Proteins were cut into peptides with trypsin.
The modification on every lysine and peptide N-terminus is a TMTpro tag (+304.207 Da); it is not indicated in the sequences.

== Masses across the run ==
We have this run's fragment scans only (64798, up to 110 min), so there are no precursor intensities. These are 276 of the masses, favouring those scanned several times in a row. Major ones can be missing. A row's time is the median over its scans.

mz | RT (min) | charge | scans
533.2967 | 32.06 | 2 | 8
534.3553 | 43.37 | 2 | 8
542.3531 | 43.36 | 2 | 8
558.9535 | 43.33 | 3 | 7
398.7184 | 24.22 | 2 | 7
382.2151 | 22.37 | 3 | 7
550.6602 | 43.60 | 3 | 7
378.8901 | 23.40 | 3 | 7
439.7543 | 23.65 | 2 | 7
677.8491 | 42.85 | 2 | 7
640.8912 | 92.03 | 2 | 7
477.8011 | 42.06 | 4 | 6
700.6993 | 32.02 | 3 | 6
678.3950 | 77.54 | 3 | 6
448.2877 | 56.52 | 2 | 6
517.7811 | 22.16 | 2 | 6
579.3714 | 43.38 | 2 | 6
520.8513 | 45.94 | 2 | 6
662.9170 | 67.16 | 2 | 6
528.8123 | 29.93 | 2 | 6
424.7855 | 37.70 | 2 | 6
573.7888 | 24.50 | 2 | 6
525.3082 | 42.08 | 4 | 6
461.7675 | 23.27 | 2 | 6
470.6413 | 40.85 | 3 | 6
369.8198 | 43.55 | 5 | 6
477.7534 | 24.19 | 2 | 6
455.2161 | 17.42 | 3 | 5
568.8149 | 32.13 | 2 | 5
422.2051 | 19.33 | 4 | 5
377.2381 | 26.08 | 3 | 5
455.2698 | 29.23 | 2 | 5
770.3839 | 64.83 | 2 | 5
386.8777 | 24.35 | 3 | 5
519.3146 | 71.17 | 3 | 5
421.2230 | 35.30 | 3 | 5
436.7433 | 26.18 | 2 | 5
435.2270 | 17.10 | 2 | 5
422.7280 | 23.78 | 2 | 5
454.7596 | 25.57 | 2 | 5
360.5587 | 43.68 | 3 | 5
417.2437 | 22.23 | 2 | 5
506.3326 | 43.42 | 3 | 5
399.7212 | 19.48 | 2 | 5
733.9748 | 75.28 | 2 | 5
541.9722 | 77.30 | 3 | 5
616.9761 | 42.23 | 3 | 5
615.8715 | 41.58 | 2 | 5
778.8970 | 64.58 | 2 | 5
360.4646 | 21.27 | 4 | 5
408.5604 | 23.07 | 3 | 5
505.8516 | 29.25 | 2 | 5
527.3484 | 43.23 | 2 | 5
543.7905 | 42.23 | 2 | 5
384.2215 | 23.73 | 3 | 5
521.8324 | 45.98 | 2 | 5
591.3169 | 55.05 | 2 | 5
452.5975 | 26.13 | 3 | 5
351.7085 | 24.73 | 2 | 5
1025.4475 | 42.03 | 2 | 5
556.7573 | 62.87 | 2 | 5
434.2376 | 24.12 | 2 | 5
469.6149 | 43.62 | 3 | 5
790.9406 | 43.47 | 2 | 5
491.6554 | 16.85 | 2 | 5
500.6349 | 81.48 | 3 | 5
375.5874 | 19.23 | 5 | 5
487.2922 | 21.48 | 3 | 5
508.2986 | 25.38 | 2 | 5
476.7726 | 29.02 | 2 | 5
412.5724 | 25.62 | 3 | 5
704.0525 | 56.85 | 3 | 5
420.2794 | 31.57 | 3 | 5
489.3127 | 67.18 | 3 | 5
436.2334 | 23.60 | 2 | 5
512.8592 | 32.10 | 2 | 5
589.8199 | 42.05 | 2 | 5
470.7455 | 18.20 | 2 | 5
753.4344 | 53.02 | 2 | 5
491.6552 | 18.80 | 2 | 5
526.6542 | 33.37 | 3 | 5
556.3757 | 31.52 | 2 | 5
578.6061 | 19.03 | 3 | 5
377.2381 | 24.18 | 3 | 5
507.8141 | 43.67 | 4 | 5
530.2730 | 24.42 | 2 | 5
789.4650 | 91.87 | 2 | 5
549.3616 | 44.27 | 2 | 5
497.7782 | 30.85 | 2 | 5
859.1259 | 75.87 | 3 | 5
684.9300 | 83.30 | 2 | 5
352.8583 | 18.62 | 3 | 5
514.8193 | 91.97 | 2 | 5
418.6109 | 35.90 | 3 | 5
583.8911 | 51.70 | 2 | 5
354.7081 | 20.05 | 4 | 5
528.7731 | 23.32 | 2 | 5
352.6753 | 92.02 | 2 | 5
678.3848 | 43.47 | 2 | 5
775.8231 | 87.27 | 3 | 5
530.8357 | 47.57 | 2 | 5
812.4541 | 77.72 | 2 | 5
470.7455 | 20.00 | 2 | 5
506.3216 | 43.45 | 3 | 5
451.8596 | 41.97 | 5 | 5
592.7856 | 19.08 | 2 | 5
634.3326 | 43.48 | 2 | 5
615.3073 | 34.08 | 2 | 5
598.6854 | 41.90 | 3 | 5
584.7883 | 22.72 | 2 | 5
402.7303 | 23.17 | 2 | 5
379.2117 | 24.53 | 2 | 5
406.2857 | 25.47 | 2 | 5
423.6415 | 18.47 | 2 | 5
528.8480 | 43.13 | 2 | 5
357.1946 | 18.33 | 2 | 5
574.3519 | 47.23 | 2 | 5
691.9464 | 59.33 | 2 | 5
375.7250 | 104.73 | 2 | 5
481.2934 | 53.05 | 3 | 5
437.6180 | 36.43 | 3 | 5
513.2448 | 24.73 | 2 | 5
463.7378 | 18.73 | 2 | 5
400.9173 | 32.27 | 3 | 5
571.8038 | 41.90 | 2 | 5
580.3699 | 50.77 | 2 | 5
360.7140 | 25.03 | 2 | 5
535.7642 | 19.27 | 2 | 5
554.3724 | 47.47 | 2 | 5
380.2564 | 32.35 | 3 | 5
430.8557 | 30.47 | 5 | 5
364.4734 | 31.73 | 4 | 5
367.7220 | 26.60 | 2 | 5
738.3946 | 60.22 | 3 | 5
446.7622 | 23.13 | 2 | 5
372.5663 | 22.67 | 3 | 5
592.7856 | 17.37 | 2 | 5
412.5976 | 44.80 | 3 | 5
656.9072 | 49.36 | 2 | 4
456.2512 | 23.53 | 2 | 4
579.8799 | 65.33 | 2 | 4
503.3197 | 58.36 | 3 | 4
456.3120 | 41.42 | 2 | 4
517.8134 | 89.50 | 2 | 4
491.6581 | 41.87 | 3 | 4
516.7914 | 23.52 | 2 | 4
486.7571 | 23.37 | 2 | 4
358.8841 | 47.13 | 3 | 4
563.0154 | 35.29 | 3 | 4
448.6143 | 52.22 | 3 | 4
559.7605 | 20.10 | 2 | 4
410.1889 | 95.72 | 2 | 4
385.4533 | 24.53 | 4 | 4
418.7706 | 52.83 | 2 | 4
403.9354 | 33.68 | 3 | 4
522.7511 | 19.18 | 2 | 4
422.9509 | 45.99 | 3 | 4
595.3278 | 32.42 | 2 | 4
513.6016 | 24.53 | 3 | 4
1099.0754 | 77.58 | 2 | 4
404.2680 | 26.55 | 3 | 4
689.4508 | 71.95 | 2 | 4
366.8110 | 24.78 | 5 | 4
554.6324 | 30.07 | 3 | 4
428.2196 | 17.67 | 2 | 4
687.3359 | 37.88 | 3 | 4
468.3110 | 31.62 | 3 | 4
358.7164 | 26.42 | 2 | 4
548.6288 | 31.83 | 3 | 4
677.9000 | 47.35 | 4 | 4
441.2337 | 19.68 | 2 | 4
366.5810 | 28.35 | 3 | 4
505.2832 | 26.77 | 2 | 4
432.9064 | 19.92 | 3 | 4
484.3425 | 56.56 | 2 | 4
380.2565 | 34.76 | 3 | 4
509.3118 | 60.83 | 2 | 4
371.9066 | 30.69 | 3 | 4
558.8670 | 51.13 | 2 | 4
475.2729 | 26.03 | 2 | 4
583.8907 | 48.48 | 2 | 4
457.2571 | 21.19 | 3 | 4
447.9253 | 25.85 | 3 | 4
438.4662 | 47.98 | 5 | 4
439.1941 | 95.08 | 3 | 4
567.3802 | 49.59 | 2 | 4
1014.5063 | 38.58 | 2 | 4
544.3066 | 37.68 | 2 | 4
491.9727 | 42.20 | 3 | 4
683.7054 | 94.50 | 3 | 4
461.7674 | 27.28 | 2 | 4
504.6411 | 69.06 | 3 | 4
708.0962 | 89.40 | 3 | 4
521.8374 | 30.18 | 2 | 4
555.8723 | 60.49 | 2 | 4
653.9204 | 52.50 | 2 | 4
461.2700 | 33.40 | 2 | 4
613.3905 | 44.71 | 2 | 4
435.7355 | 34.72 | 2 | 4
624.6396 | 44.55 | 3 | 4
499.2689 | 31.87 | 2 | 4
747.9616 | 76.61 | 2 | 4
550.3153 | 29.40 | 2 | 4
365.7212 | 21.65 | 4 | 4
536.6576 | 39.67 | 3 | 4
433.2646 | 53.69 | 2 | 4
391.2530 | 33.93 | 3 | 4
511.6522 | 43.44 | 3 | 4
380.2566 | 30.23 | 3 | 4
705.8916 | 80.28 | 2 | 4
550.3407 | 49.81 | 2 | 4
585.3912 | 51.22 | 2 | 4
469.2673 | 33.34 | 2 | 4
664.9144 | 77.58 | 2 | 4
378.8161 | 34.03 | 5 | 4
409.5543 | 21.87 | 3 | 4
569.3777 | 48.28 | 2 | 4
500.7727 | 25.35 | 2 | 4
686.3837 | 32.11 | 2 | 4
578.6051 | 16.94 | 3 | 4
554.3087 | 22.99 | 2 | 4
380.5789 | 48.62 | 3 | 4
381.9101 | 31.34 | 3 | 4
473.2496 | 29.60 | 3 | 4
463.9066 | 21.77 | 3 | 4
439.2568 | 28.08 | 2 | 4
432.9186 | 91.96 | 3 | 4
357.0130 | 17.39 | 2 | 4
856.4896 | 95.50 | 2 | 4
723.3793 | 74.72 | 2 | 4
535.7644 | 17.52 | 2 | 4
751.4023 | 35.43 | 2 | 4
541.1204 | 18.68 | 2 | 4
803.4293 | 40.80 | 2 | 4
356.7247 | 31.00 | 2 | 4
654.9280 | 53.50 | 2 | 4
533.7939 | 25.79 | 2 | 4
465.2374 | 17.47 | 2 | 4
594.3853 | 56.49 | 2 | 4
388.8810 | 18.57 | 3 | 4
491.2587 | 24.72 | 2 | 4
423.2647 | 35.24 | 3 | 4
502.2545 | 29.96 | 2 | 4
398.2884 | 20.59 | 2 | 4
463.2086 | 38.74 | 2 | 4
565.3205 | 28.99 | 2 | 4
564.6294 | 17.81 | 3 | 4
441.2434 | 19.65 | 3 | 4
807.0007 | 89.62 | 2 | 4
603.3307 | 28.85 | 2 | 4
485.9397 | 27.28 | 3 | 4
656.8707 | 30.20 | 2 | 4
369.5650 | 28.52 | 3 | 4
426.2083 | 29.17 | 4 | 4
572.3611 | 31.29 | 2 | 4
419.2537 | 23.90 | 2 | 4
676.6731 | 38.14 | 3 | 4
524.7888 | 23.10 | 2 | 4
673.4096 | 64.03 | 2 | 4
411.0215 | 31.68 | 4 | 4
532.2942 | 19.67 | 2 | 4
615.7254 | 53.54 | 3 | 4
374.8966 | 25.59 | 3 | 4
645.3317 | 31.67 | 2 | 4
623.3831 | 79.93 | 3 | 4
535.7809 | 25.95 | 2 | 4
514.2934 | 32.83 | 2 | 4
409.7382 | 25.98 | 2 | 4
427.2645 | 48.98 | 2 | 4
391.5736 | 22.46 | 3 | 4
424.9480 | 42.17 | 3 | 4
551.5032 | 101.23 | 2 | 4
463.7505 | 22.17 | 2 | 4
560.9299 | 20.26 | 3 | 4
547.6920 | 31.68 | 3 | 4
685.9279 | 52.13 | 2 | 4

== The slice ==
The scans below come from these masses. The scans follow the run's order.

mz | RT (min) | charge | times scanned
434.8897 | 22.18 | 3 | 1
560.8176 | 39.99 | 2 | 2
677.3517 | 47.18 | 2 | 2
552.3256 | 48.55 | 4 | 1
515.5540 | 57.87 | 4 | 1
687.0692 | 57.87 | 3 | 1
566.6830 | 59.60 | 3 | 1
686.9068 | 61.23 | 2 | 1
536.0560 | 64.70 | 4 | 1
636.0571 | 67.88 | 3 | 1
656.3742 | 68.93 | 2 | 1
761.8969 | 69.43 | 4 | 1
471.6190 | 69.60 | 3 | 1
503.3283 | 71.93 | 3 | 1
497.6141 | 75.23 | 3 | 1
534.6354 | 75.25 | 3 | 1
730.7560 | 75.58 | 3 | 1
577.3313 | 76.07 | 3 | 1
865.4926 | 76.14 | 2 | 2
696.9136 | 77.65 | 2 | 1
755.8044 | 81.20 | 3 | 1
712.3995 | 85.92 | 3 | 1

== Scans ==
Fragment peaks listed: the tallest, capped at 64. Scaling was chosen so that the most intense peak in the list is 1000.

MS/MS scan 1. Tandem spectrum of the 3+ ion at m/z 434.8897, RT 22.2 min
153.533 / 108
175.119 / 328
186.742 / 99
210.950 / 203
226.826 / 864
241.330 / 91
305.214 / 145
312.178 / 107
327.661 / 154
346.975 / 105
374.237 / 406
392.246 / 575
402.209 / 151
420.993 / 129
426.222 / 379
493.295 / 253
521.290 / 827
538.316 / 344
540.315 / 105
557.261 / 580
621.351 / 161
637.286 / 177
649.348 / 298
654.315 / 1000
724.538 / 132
Proposed peptide: SEQPMNHR
Certainty: secure
Could also be: none in contention
Peak labels: 175.119 [y1], 305.214 [tag ion], 312.178 [y2], 327.661 [y5^2], 392.246 [b1], 426.222 [y3], 493.295 [a2], 521.290 [b2], 557.261 [y4], 621.351 [a3], 637.286 [y5-NH3], 649.348 [b3], 654.315 [y5]

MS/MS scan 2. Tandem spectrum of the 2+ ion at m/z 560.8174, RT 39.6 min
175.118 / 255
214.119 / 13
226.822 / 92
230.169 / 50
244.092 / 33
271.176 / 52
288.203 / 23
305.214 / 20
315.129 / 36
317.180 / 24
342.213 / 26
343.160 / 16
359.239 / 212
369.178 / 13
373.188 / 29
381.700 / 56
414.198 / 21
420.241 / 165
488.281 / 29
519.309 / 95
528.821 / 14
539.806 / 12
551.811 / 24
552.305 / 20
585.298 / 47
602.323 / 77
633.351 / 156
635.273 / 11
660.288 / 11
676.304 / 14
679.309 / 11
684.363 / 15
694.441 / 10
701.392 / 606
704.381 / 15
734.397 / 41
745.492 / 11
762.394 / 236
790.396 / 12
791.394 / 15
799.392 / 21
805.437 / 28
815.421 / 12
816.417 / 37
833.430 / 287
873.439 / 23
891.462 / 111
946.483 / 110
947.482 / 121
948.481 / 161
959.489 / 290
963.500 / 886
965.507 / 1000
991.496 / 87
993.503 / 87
Proposed peptide: DVNEAIR
Certainty: secure
Could also be: none in contention
Peak labels: 175.118 [y1], 214.119 [int. VN], 244.092 [int. NE], 271.176 [y2-NH3], 288.203 [y2], 305.214 [tag ion], 315.129 [int. NEA], 342.213 [y3-NH3], 343.160 [int. VNE], 359.239 [y3], 414.198 [int. VNEA], 420.241 [b1], 488.281 [y4], 519.309 [b2], 551.811 [precursor-H2O^2], 552.305 [precursor-NH3^2], 585.298 [y5-NH3], 602.323 [y5], 633.351 [b3], 684.363 [y6-NH3], 701.392 [y6], 734.397 [a4], 762.394 [b4], 805.437 [a5], 815.421 [b5-H2O], 833.430 [b5]

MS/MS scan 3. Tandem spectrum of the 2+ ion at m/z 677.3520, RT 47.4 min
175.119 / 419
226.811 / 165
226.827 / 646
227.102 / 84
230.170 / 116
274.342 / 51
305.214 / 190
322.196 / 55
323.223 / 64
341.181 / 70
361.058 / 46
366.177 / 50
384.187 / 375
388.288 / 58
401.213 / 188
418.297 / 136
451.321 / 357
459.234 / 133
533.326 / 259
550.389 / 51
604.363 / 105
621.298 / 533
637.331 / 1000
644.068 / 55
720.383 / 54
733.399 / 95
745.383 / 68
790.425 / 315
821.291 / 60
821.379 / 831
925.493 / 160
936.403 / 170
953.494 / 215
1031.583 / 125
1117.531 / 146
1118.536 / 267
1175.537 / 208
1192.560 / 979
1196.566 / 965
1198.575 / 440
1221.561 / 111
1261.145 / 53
Proposed peptide: LDAEGYPER
Certainty: secure
Could also be: none in contention
Peak labels: 175.119 [y1], 305.214 [tag ion], 384.187 [y3-NH3], 401.213 [y3], 418.297 [b1], 533.326 [b2], 604.363 [b3], 621.298 [y5], 733.399 [b4], 790.425 [b5], 821.379 [y7], 925.493 [a6], 936.403 [y8], 953.494 [b6]

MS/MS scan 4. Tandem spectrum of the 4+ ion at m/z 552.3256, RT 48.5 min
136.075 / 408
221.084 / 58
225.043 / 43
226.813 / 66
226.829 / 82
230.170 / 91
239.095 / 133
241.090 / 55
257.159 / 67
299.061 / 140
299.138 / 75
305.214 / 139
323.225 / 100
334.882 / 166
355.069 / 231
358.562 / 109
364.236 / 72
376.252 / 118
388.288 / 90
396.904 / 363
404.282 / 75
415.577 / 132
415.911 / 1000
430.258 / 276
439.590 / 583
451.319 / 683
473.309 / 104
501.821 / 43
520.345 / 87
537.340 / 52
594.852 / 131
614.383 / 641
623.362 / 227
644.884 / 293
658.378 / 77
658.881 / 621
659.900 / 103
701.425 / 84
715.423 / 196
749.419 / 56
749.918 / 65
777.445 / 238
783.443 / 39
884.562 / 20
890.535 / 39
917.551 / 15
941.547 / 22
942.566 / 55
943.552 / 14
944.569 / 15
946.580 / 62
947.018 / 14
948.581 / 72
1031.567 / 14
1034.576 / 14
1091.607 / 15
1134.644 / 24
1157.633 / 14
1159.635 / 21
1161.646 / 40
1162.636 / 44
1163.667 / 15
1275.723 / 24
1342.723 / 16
Proposed peptide: AHKGADGALYYK
Certainty: secure
Could also be: none in contention
Peak labels: 136.075 [Y immonium], 257.159 [b2^2], 305.214 [tag ion], 334.882 [b4^3], 358.562 [b5^3], 376.252 [b1], 396.904 [b6^3], 415.911 [b7^3], 439.590 [b8^3], 451.319 [y1], 473.309 [b3^2], 501.821 [b4^2], 537.340 [b5^2], 594.852 [b6^2], 614.383 [y2], 623.362 [b7^2], 658.881 [b8^2], 715.423 [b9^2], 777.445 [y3], 890.535 [y4]

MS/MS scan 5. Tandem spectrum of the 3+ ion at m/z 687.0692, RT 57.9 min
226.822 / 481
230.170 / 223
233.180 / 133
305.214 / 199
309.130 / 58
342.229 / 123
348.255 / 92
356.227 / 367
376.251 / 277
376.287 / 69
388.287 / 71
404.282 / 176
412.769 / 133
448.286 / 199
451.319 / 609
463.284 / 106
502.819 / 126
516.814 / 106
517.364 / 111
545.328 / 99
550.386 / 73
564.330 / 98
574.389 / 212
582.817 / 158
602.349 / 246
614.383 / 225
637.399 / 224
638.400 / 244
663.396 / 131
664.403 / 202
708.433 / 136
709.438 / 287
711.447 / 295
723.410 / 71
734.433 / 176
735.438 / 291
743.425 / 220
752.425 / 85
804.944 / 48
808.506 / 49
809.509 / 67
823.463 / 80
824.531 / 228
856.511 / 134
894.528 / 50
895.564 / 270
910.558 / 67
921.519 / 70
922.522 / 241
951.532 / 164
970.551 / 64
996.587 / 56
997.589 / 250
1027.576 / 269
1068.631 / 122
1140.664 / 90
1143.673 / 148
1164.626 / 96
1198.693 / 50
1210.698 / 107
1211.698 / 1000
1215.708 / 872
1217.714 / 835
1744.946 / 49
Proposed peptide: VIGHLAHGNLEYK
Certainty: secure
Could also be: none in contention
Peak labels: 305.214 [tag ion], 309.130 [int. HGN], 356.227 [b4^2], 376.287 [a1], 404.282 [b1], 412.769 [b5^2], 448.286 [b6^2], 451.319 [y1], 516.814 [b7^2], 517.364 [b2], 545.328 [b8^2], 574.389 [b3], 582.817 [y7^2], 602.349 [b9^2], 614.383 [y2], 711.447 [b4], 723.410 [b11^2], 743.425 [y3], 804.944 [b12^2], 824.531 [b5], 856.511 [y4], 895.564 [b6], 970.551 [y5], 1027.576 [y6], 1164.626 [y7]
Likely co-fragmented peptide: ASTVAWK (2+), giving 463.284 [b2], 564.330 [b3], 637.399 [y2], 663.396 [b4], 708.433 [y3], 734.433 [b5]

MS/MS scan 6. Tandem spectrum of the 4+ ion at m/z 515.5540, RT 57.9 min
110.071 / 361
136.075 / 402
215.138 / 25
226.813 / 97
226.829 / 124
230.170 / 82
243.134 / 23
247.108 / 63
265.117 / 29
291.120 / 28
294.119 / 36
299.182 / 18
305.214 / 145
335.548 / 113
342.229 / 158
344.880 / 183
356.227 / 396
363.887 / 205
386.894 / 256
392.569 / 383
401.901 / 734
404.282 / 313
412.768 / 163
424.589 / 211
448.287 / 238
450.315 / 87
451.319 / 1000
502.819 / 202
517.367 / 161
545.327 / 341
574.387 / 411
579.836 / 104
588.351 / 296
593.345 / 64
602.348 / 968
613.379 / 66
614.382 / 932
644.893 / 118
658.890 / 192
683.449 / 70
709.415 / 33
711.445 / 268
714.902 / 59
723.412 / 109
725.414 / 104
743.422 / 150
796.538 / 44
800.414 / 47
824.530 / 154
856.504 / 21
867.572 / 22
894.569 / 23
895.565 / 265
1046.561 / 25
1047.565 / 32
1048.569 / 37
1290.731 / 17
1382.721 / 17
Same neutral mass as scan 5, at another charge and at about the same time. The peaks in common include scan 5's b6^2, b8^2, b9^2, b11^2, y1, y2, y3 and y4.
Proposed peptide: VIGHLAHGNLEYK
Certainty: secure
Could also be: none in contention
Peak labels: 110.071 [H immonium], 136.075 [Y immonium], 215.138 [int. LE-CO], 243.134 [int. LE], 299.182 [y2-NH3^2], 305.214 [tag ion], 344.880 [b7^3], 356.227 [b4^2], 363.887 [b8^3], 401.901 [b9^3], 404.282 [b1], 412.768 [b5^2], 448.287 [b6^2], 451.319 [y1], 517.367 [b2], 545.327 [b8^2], 574.387 [b3], 593.345 [b9-H2O^2], 602.348 [b9^2], 614.382 [y2], 658.890 [b10^2], 683.449 [a4], 711.445 [b4], 714.902 [b11-NH3^2], 723.412 [b11^2], 725.414 [y3-H2O], 743.422 [y3], 796.538 [a5], 824.530 [b5], 856.504 [y4], 867.572 [a6], 895.565 [b6]

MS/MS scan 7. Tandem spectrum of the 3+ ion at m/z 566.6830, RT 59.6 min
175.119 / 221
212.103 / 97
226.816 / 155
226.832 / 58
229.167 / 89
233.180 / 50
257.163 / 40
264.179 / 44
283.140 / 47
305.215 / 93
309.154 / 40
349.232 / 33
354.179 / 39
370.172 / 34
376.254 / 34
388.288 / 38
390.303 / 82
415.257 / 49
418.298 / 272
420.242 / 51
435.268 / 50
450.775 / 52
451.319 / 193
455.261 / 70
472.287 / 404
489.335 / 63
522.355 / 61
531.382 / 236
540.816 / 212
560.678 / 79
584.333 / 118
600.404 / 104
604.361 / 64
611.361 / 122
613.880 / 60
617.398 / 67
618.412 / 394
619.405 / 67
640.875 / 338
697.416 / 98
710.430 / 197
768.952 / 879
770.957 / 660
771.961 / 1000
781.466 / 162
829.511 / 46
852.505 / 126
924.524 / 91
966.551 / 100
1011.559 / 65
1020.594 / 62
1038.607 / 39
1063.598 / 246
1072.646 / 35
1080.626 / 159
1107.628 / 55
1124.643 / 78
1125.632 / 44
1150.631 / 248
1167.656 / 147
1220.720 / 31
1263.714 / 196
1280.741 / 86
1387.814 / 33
Proposed peptide: IISPNAAVRPLSR
Certainty: secure
Could also be: none in contention
Peak labels: 175.119 [y1], 212.103 [int. PN], 283.140 [int. PNA], 305.215 [tag ion], 354.179 [int. PNAA], 370.172 [int. SPNA], 390.303 [a1], 418.298 [b1], 435.268 [y8^2], 455.261 [y4-NH3], 472.287 [y4], 531.382 [b2], 540.816 [y10^2], 560.678 [precursor-H2O^3], 584.333 [y11^2], 600.404 [b3-H2O], 611.361 [y5-NH3], 613.880 [b9^2], 618.412 [b3], 640.875 [y12^2], 710.430 [y6-NH3], 781.466 [y7-NH3], 829.511 [b5], 852.505 [y8-NH3], 966.551 [y9-NH3], 1063.598 [y10-NH3], 1080.626 [y10], 1150.631 [y11-NH3], 1167.656 [y11], 1263.714 [y12-NH3], 1280.741 [y12]

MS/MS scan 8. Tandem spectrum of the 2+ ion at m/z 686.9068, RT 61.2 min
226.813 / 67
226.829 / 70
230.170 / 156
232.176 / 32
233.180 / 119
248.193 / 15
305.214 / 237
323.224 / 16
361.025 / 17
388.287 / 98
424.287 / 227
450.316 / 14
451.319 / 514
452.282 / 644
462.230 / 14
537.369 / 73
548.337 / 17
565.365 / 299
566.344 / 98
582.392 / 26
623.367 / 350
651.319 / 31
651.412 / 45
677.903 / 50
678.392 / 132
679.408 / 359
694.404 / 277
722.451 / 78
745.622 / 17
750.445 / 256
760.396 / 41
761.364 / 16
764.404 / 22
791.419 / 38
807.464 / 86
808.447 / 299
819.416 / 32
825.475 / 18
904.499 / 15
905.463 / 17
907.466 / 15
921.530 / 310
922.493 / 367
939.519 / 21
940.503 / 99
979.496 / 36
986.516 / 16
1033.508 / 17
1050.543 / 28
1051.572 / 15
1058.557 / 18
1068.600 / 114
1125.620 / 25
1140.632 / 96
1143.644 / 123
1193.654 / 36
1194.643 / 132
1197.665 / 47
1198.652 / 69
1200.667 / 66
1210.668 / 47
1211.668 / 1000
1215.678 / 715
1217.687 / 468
Proposed peptide: FLNAGDK
Certainty: secure
Could also be: none in contention
Peak labels: 305.214 [tag ion], 424.287 [a1], 451.319 [y1], 452.282 [b1], 537.369 [a2], 548.337 [y2-H2O], 565.365 [b2], 566.344 [y2], 623.367 [y3], 651.412 [a3], 677.903 [precursor-H2O^2], 678.392 [precursor-NH3^2], 679.408 [b3], 694.404 [y4], 722.451 [a4], 750.445 [b4], 791.419 [y5-NH3], 807.464 [b5], 808.447 [y5], 905.463 [b6-NH3], 921.530 [y6], 922.493 [b6]

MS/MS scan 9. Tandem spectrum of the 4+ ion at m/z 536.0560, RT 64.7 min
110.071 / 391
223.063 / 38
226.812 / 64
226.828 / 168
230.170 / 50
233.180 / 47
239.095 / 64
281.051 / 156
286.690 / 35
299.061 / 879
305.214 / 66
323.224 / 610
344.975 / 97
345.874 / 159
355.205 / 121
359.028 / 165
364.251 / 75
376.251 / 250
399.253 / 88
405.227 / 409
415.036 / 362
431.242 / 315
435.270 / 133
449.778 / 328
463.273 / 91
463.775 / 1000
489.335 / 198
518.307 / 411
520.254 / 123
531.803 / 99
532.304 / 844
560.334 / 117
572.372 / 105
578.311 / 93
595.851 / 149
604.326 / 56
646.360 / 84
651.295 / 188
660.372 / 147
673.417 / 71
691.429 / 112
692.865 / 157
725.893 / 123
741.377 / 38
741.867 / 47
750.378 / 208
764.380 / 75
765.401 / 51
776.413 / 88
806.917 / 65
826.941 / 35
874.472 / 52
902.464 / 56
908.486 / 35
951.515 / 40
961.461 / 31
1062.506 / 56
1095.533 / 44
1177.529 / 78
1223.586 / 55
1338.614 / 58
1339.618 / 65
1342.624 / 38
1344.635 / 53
Proposed peptide: ALTTMEAHKDLFR
Certainty: secure
Could also be: none in contention
Peak labels: 110.071 [H immonium], 305.214 [tag ion], 376.251 [b1], 435.270 [y3], 489.335 [b2], 531.803 [precursor-NH3^4], 560.334 [y6^2], 572.372 [b3-H2O], 595.851 [y7^2], 660.372 [y8^2], 673.417 [b4-H2O], 691.429 [b4], 725.893 [y9^2], 776.413 [y10^2], 826.941 [y11^2], 874.472 [y12-H2O^2], 951.515 [b6]

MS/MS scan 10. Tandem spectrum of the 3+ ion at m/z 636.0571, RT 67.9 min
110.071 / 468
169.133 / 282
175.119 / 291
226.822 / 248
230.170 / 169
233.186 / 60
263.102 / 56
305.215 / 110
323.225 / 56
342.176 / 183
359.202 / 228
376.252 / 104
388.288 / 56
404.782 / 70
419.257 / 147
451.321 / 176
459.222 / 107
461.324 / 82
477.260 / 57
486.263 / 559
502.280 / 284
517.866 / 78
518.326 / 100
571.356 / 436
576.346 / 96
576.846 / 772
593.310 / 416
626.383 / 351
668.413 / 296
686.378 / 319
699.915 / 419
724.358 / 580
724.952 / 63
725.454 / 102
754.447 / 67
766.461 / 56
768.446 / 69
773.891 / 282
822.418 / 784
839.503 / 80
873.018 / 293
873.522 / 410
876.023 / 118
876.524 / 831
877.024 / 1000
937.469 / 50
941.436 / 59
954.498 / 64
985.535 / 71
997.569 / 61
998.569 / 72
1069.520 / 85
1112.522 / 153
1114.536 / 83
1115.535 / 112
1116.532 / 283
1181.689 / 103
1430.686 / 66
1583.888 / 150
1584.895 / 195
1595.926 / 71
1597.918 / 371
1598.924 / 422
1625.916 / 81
Proposed peptide: AKLLADDIVPSR
Certainty: secure
Could also be: none in contention
Peak labels: 175.119 [y1], 305.215 [tag ion], 342.176 [y3-NH3], 359.202 [y3], 376.252 [b1], 404.782 [b2^2], 461.324 [b3^2], 517.866 [b4^2], 571.356 [y5], 668.413 [b7^2], 686.378 [y6], 724.952 [b8^2], 725.454 [b8^2 isotope], 985.535 [y9]

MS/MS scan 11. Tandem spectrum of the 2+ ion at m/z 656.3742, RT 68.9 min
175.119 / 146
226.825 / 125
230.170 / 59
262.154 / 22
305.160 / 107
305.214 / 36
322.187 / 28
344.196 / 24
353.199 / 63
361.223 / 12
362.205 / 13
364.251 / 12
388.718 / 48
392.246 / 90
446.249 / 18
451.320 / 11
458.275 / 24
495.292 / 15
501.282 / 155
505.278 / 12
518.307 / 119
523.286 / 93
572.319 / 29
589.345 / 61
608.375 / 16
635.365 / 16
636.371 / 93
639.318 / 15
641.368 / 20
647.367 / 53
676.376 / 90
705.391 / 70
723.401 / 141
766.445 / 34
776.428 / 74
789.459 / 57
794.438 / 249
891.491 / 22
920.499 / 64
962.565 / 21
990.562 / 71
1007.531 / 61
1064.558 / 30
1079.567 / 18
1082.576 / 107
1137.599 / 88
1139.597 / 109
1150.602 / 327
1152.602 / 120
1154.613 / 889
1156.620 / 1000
Proposed peptide: SMISAPVFR
Certainty: secure
Could also be: none in contention
Peak labels: 175.119 [y1], 305.160 [y2-NH3], 305.214 [tag ion], 322.187 [y2], 344.196 [int. PVF], 364.251 [a1], 392.246 [b1], 495.292 [a2], 501.282 [y4-NH3], 505.278 [b2-H2O], 518.307 [y4], 523.286 [b2], 572.319 [y5-NH3], 589.345 [y5], 608.375 [a3], 636.371 [b3], 647.367 [precursor-H2O^2], 676.376 [y6], 705.391 [b4-H2O], 723.401 [b4], 766.445 [a5], 776.428 [b5-H2O], 789.459 [y7], 794.438 [b5], 891.491 [b6], 920.499 [y8], 962.565 [a7], 990.562 [b7]

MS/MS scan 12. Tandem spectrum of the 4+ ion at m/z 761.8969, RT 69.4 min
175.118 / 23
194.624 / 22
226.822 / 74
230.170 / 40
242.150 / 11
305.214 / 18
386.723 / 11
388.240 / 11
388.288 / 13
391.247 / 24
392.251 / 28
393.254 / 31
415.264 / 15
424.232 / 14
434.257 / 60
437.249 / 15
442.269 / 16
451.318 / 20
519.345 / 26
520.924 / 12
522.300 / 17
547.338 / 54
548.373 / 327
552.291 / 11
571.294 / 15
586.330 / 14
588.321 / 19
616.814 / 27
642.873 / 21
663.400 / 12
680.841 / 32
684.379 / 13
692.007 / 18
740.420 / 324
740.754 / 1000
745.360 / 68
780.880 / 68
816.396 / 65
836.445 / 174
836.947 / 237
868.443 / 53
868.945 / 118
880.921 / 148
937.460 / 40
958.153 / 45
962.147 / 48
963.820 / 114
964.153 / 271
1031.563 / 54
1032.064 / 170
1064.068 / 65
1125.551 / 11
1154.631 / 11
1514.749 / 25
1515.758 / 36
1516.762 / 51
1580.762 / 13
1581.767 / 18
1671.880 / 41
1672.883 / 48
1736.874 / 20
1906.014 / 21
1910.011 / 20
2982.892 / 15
Proposed peptide: ERQEQQEQEAAELQAVTAIAEGRR
Certainty: secure
Could also be: none in contention
Peak labels: 175.118 [y1], 194.624 [y3^2], 305.214 [tag ion], 386.723 [y7^2], 388.240 [y3], 424.232 [b4^2], 434.257 [b1], 437.249 [y8^2], 522.300 [y10^2], 552.291 [b6^2], 571.294 [y5-NH3], 586.330 [y11^2], 588.321 [y5], 616.814 [b7^2], 642.873 [y12^2], 680.841 [b8^2], 684.379 [y6-NH3], 745.360 [b9^2], 780.880 [b10^2], 816.396 [b11^2], 880.921 [b12^2], 937.460 [b13^2], 1154.631 [y11-NH3]

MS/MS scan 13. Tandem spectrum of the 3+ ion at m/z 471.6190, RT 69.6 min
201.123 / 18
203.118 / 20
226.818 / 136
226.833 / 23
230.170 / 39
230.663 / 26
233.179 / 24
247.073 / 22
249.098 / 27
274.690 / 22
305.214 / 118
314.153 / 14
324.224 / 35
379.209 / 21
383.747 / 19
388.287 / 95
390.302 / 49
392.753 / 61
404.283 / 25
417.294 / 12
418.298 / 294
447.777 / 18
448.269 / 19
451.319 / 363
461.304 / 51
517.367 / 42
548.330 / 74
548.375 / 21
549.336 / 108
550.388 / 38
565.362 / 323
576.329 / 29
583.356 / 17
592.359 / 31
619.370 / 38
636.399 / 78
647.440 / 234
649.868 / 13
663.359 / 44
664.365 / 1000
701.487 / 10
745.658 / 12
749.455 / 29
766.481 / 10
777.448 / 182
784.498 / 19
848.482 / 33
Proposed peptide: IMDLANK
Certainty: secure
Could also be: none in contention
Peak labels: 247.073 [int. MD], 305.214 [tag ion], 390.302 [a1], 418.298 [b1], 451.319 [y1], 548.330 [y2-NH3], 549.336 [b2], 565.362 [y2], 619.370 [y3-NH3], 636.399 [y3], 664.365 [b3], 749.455 [a4], 777.448 [b4], 848.482 [b5]

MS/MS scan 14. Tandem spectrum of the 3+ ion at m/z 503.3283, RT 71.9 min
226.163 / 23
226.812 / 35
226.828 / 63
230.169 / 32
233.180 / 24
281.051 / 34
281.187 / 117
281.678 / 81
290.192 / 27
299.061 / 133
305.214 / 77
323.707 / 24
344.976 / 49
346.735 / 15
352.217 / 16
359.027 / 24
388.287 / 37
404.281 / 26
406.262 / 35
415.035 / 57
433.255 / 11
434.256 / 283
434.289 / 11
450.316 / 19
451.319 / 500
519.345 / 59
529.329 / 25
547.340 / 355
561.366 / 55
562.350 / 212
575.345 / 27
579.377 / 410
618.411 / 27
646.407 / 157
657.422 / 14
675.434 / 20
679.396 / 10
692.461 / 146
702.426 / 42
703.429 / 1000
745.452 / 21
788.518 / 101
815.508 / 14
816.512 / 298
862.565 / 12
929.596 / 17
Proposed peptide: EIVGIIQK
Certainty: secure
Could also be: none in contention
Peak labels: 226.163 [y1^2], 281.678 [y2-NH3^2], 290.192 [y2^2], 305.214 [tag ion], 346.735 [y3^2], 406.262 [a1], 434.256 [b1], 434.289 [y1-NH3], 451.319 [y1], 519.345 [a2], 529.329 [b2-H2O], 547.340 [b2], 561.366 [y2-H2O], 562.350 [y2-NH3], 579.377 [y2], 618.411 [a3], 646.407 [b3], 675.434 [y3-NH3], 692.461 [y3], 703.429 [b4], 788.518 [y4-NH3], 816.512 [b5], 862.565 [y5], 929.596 [b6]

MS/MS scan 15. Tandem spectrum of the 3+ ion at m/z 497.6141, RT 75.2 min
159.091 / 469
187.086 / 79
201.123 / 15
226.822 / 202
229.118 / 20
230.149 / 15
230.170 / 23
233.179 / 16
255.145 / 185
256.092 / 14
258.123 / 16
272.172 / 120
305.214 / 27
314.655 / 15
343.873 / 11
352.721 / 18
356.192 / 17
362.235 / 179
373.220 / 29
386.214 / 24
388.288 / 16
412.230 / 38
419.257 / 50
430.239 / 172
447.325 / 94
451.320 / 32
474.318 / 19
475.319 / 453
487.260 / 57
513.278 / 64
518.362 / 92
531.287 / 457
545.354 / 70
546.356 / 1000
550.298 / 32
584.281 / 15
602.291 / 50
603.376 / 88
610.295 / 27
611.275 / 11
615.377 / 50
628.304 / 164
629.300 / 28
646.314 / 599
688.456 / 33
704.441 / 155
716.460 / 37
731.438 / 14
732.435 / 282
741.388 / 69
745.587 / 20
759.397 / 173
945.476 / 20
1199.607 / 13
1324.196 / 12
Proposed peptide: GLAWLDTGTPR
Certainty: secure
Could also be: none in contention
Peak labels: 159.091 [W immonium], 201.123 [int. LD-CO], 229.118 [int. LD], 255.145 [y2-NH3], 258.123 [int. AW], 272.172 [y2], 305.214 [tag ion], 314.655 [y6-H2O^2], 356.192 [y3-NH3], 362.235 [b1], 373.220 [y3], 412.230 [y4-H2O], 430.239 [y4], 447.325 [a2], 475.319 [b2], 513.278 [y5-H2O], 518.362 [a3], 531.287 [y5], 546.356 [b3], 628.304 [y6-H2O], 646.314 [y6], 704.441 [a4], 732.435 [b4], 741.388 [y7-H2O], 759.397 [y7], 945.476 [y8]

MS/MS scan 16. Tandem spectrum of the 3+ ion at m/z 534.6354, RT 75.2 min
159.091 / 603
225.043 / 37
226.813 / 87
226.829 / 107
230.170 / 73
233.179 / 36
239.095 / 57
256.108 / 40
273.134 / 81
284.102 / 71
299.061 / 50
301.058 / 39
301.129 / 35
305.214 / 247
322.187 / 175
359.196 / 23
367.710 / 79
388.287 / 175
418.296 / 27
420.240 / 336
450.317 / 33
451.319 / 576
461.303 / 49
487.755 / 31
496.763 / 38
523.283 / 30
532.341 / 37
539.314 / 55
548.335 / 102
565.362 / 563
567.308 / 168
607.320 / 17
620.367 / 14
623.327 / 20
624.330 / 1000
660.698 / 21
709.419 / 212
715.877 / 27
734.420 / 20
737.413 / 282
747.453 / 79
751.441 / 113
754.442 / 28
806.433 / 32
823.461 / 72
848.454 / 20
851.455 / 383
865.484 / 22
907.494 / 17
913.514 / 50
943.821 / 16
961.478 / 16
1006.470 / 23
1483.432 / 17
Proposed peptide: DFGLNWNK
Certainty: secure
Could also be: none in contention
Peak labels: 159.091 [W immonium], 273.134 [int. NW-CO], 301.129 [int. NW], 305.214 [tag ion], 367.710 [y3-NH3^2], 420.240 [b1], 451.319 [y1], 539.314 [a2], 548.335 [y2-NH3], 565.362 [y2], 567.308 [b2], 624.330 [b3], 709.419 [a4], 734.420 [y3-NH3], 737.413 [b4], 751.441 [y3], 823.461 [a5], 848.454 [y4-NH3], 851.455 [b5], 865.484 [y4]

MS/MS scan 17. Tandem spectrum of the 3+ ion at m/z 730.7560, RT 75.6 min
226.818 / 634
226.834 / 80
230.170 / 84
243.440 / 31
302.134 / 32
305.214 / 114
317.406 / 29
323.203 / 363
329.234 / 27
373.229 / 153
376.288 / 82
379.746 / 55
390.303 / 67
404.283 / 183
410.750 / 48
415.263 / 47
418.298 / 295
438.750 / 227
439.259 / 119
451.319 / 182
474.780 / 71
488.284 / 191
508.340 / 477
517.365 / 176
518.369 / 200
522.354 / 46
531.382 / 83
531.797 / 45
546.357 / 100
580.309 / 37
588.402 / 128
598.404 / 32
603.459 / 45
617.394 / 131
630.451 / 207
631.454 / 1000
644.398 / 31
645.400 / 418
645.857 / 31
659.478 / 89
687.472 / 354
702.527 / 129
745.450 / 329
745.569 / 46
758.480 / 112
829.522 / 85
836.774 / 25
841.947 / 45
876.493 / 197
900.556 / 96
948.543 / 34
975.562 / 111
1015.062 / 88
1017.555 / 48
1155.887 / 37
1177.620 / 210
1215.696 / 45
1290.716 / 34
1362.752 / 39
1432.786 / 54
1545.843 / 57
Proposed peptide: IQAQMVSDIAAIHGK
Certainty: secure
Could also be: none in contention
Peak labels: 302.134 [int. VSD], 305.214 [tag ion], 323.203 [y3^2], 379.746 [y4^2], 390.303 [a1], 415.263 [y5^2], 418.298 [b1], 451.319 [y1], 508.340 [y2], 518.369 [a2], 546.357 [b2], 617.394 [b3], 645.400 [y3], 745.450 [b4], 758.480 [y4], 829.522 [y5], 876.493 [b5], 900.556 [y6], 975.562 [b6], 1177.620 [b8], 1215.696 [y9], 1290.716 [b9], 1432.786 [b11]

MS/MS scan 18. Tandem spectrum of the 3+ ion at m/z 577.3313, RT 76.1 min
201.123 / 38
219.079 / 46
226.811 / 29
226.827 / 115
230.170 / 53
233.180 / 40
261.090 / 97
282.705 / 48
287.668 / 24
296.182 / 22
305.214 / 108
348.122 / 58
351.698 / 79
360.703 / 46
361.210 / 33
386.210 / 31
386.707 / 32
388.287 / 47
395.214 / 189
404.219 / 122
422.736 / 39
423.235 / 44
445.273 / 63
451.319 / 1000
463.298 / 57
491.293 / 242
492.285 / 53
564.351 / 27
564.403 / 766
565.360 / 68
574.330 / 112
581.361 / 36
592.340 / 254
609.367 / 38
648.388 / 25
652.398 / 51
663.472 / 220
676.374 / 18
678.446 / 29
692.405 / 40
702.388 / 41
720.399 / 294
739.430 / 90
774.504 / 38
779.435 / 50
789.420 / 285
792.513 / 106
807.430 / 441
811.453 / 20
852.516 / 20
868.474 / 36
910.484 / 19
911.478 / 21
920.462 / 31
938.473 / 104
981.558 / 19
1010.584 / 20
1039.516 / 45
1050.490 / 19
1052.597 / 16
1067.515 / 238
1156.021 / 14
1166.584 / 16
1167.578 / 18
Proposed peptide: WTQSMEVLK
Certainty: secure
Could also be: none in contention
Peak labels: 219.079 [int. SM], 261.090 [int. ME], 282.705 [y2^2], 305.214 [tag ion], 348.122 [int. SME], 451.319 [y1], 463.298 [a1], 491.293 [b1], 564.351 [a2], 564.403 [y2], 574.330 [b2-H2O], 592.340 [b2], 663.472 [y3], 692.405 [a3], 702.388 [b3-H2O], 720.399 [b3], 774.504 [y4-H2O], 779.435 [a4], 789.420 [b4-H2O], 792.513 [y4], 807.430 [b4], 920.462 [b5-H2O], 938.473 [b5], 1010.584 [y6], 1039.516 [a6], 1050.490 [b6-NH3], 1067.515 [b6], 1166.584 [b7], 1167.578 [b7 isotope]
Likely co-fragmented peptide: YIASIEALNK (3+), giving 565.360 [y2], 581.361 [b2], 652.398 [b3], 678.446 [y3], 739.430 [b4], 852.516 [b5], 981.558 [b6], 1052.597 [b7]

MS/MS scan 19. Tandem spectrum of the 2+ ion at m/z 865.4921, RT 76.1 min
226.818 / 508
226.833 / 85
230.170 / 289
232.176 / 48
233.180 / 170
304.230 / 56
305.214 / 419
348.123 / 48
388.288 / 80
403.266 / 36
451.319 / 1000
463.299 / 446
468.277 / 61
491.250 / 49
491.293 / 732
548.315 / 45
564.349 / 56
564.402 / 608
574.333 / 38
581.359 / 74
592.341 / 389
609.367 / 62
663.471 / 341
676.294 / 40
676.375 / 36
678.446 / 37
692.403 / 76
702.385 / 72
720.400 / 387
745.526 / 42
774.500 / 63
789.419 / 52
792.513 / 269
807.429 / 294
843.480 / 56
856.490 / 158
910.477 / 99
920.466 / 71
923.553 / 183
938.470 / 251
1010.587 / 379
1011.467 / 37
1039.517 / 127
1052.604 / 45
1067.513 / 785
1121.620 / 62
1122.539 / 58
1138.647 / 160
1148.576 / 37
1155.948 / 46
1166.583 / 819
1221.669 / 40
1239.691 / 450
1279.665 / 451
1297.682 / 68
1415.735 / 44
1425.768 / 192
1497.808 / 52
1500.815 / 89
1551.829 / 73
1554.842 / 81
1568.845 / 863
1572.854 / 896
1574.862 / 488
The same neutral mass as scan 18, at another charge and at about the same time. The peaks in common include that scan's b5, b6, b7, y1, y2, y3, y4 and y6.
Proposed peptide: WTQSMEVLK
Certainty: secure
Could also be: none in contention
Peak labels: 305.214 [tag ion], 348.123 [int. SME], 451.319 [y1], 463.299 [a1], 491.293 [b1], 564.349 [a2], 564.402 [y2], 574.333 [b2-H2O], 592.341 [b2], 663.471 [y3], 692.403 [a3], 702.385 [b3-H2O], 720.400 [b3], 774.500 [y4-H2O], 789.419 [b4-H2O], 792.513 [y4], 807.429 [b4], 856.490 [precursor-H2O^2], 910.477 [a5], 920.466 [b5-H2O], 923.553 [y5], 938.470 [b5], 1010.587 [y6], 1039.517 [a6], 1067.513 [b6], 1121.620 [y7-NH3], 1138.647 [y7], 1148.576 [b7-H2O], 1166.583 [b7], 1239.691 [y8], 1279.665 [b8]

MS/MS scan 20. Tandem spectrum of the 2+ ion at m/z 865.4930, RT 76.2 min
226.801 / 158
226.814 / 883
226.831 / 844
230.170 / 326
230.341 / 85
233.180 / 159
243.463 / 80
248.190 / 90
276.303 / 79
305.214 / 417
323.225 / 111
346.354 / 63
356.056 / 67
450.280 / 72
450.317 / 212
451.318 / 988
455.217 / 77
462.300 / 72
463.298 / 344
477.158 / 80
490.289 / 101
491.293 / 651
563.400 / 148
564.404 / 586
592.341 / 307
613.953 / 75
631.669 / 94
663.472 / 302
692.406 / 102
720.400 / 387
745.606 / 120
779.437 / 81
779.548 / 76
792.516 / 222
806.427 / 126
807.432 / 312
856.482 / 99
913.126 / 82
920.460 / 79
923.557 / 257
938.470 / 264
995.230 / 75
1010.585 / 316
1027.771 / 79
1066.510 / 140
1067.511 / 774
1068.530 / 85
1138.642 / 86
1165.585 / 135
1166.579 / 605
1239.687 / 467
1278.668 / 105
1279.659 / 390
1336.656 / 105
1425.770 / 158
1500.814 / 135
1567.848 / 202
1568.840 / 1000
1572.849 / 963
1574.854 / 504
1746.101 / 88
The same neutral mass as scan 18, at another charge and at about the same time. Shared peaks include scan 18's b5, b6, b7, y1, y2, y3, y4 and y6.
Proposed peptide: WTQSMEVLK
Certainty: secure
Could also be: none in contention
Peak labels: 305.214 [tag ion], 451.318 [y1], 463.298 [a1], 491.293 [b1], 564.404 [y2], 592.341 [b2], 663.472 [y3], 692.406 [a3], 720.400 [b3], 779.437 [a4], 792.516 [y4], 807.432 [b4], 856.482 [precursor-H2O^2], 920.460 [b5-H2O], 923.557 [y5], 938.470 [b5], 1010.585 [y6], 1067.511 [b6], 1138.642 [y7], 1166.579 [b7], 1239.687 [y8], 1279.659 [b8]

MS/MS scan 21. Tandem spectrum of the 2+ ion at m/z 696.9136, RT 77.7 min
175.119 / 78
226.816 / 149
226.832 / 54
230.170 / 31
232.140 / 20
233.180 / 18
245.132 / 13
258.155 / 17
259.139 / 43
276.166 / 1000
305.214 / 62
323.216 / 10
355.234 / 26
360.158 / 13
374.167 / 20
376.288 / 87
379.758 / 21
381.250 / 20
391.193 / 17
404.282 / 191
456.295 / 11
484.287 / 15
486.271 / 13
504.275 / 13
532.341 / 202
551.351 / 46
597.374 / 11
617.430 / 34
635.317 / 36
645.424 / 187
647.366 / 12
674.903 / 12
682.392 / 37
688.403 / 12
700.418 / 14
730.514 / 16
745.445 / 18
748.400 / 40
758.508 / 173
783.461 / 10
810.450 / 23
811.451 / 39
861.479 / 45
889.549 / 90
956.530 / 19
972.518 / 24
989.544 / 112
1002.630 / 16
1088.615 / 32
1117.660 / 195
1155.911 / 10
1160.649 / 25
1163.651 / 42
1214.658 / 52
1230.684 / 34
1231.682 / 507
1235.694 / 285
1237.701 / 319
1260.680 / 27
Proposed peptide: VQIIMLDTR
Certainty: secure
Could also be: none in contention
Peak labels: 175.119 [y1], 245.132 [int. IM], 258.155 [y2-H2O], 259.139 [y2-NH3], 276.166 [y2], 305.214 [tag ion], 355.234 [int. QII], 360.158 [int. MLD], 374.167 [y3-NH3], 376.288 [a1], 391.193 [y3], 404.282 [b1], 486.271 [y4-H2O], 504.275 [y4], 532.341 [b2], 617.430 [a3], 635.317 [y5], 645.424 [b3], 688.403 [precursor-NH3^2], 730.514 [a4], 748.400 [y6], 758.508 [b4], 861.479 [y7], 889.549 [b5], 972.518 [y8-NH3], 989.544 [y8], 1002.630 [b6], 1117.660 [b7]

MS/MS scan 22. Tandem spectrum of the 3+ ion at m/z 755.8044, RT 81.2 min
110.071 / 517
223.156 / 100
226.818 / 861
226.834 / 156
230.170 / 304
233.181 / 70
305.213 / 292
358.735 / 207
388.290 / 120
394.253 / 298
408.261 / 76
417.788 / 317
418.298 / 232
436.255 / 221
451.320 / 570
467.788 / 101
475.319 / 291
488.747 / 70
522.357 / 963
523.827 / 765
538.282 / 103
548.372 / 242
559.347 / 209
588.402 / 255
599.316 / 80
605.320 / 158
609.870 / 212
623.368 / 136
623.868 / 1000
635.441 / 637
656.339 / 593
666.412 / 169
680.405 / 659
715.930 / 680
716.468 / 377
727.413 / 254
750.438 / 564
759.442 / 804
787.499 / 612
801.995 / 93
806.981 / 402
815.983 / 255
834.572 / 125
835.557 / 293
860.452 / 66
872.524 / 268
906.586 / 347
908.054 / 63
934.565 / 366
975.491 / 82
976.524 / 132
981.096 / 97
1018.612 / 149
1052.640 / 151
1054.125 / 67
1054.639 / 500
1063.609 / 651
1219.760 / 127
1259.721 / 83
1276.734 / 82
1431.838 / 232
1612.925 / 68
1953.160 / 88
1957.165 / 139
Proposed peptide: PKPDAEIASLLAK
Certainty: secure
Could also be: none in contention
Peak labels: 305.213 [tag ion], 417.788 [b2^2], 451.320 [y1], 522.357 [y2], 523.827 [b4^2], 559.347 [b5^2], 623.868 [b6^2], 635.441 [y3], 680.405 [b7^2], 715.930 [b8^2], 750.438 [b9-H2O^2], 759.442 [b9^2], 806.981 [b10-H2O^2], 815.983 [b10^2], 834.572 [b2], 835.557 [y5], 872.524 [b11^2], 906.586 [y6], 908.054 [b12^2], 1219.760 [y9], 1431.838 [y11]

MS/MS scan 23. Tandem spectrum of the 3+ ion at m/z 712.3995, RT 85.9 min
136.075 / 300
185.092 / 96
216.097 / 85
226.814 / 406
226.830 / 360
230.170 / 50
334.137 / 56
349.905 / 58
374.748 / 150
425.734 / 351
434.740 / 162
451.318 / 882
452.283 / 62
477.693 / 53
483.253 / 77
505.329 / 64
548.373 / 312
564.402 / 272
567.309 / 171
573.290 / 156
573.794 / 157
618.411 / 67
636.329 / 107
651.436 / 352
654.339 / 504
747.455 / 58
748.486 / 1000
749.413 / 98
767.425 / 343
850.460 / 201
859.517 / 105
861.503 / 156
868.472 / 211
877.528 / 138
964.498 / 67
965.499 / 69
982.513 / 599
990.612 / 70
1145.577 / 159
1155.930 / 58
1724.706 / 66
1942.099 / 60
Proposed peptide: FDSITNYLEPSIK
Certainty: secure
Could also be: none in contention
Peak labels: 136.075 [Y immonium], 185.092 [int. PS], 216.097 [int. TN], 374.748 [y4^2], 451.318 [y1], 452.283 [b1], 564.402 [y2], 567.309 [b2], 636.329 [b3-H2O], 651.436 [y3], 654.339 [b3], 748.486 [y4], 749.413 [b4-H2O], 767.425 [b4], 850.460 [b5-H2O], 859.517 [y5-H2O], 868.472 [b5], 877.528 [y5], 964.498 [b6-H2O], 965.499 [b6-H2O isotope], 982.513 [b6], 990.612 [y6], 1145.577 [b7]

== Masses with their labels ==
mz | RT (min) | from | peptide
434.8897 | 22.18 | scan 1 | SEQPMNHR
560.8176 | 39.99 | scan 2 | DVNEAIR
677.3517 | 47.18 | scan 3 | LDAEGYPER
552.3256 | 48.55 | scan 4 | AHKGADGALYYK
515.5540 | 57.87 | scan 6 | VIGHLAHGNLEYK
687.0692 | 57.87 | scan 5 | VIGHLAHGNLEYK
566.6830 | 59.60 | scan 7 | IISPNAAVRPLSR
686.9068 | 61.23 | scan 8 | FLNAGDK
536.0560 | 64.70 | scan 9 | ALTTMEAHKDLFR
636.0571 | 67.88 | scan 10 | AKLLADDIVPSR
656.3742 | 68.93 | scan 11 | SMISAPVFR
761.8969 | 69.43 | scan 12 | ERQEQQEQEAAELQAVTAIAEGRR
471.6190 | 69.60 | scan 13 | IMDLANK
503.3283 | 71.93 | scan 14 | EIVGIIQK
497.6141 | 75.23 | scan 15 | GLAWLDTGTPR
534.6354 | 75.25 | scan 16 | DFGLNWNK
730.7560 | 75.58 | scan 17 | IQAQMVSDIAAIHGK
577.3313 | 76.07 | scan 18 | WTQSMEVLK
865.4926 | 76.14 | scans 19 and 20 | WTQSMEVLK
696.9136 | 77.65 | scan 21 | VQIIMLDTR
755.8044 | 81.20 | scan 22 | PKPDAEIASLLAK
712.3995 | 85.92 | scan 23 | FDSITNYLEPSIK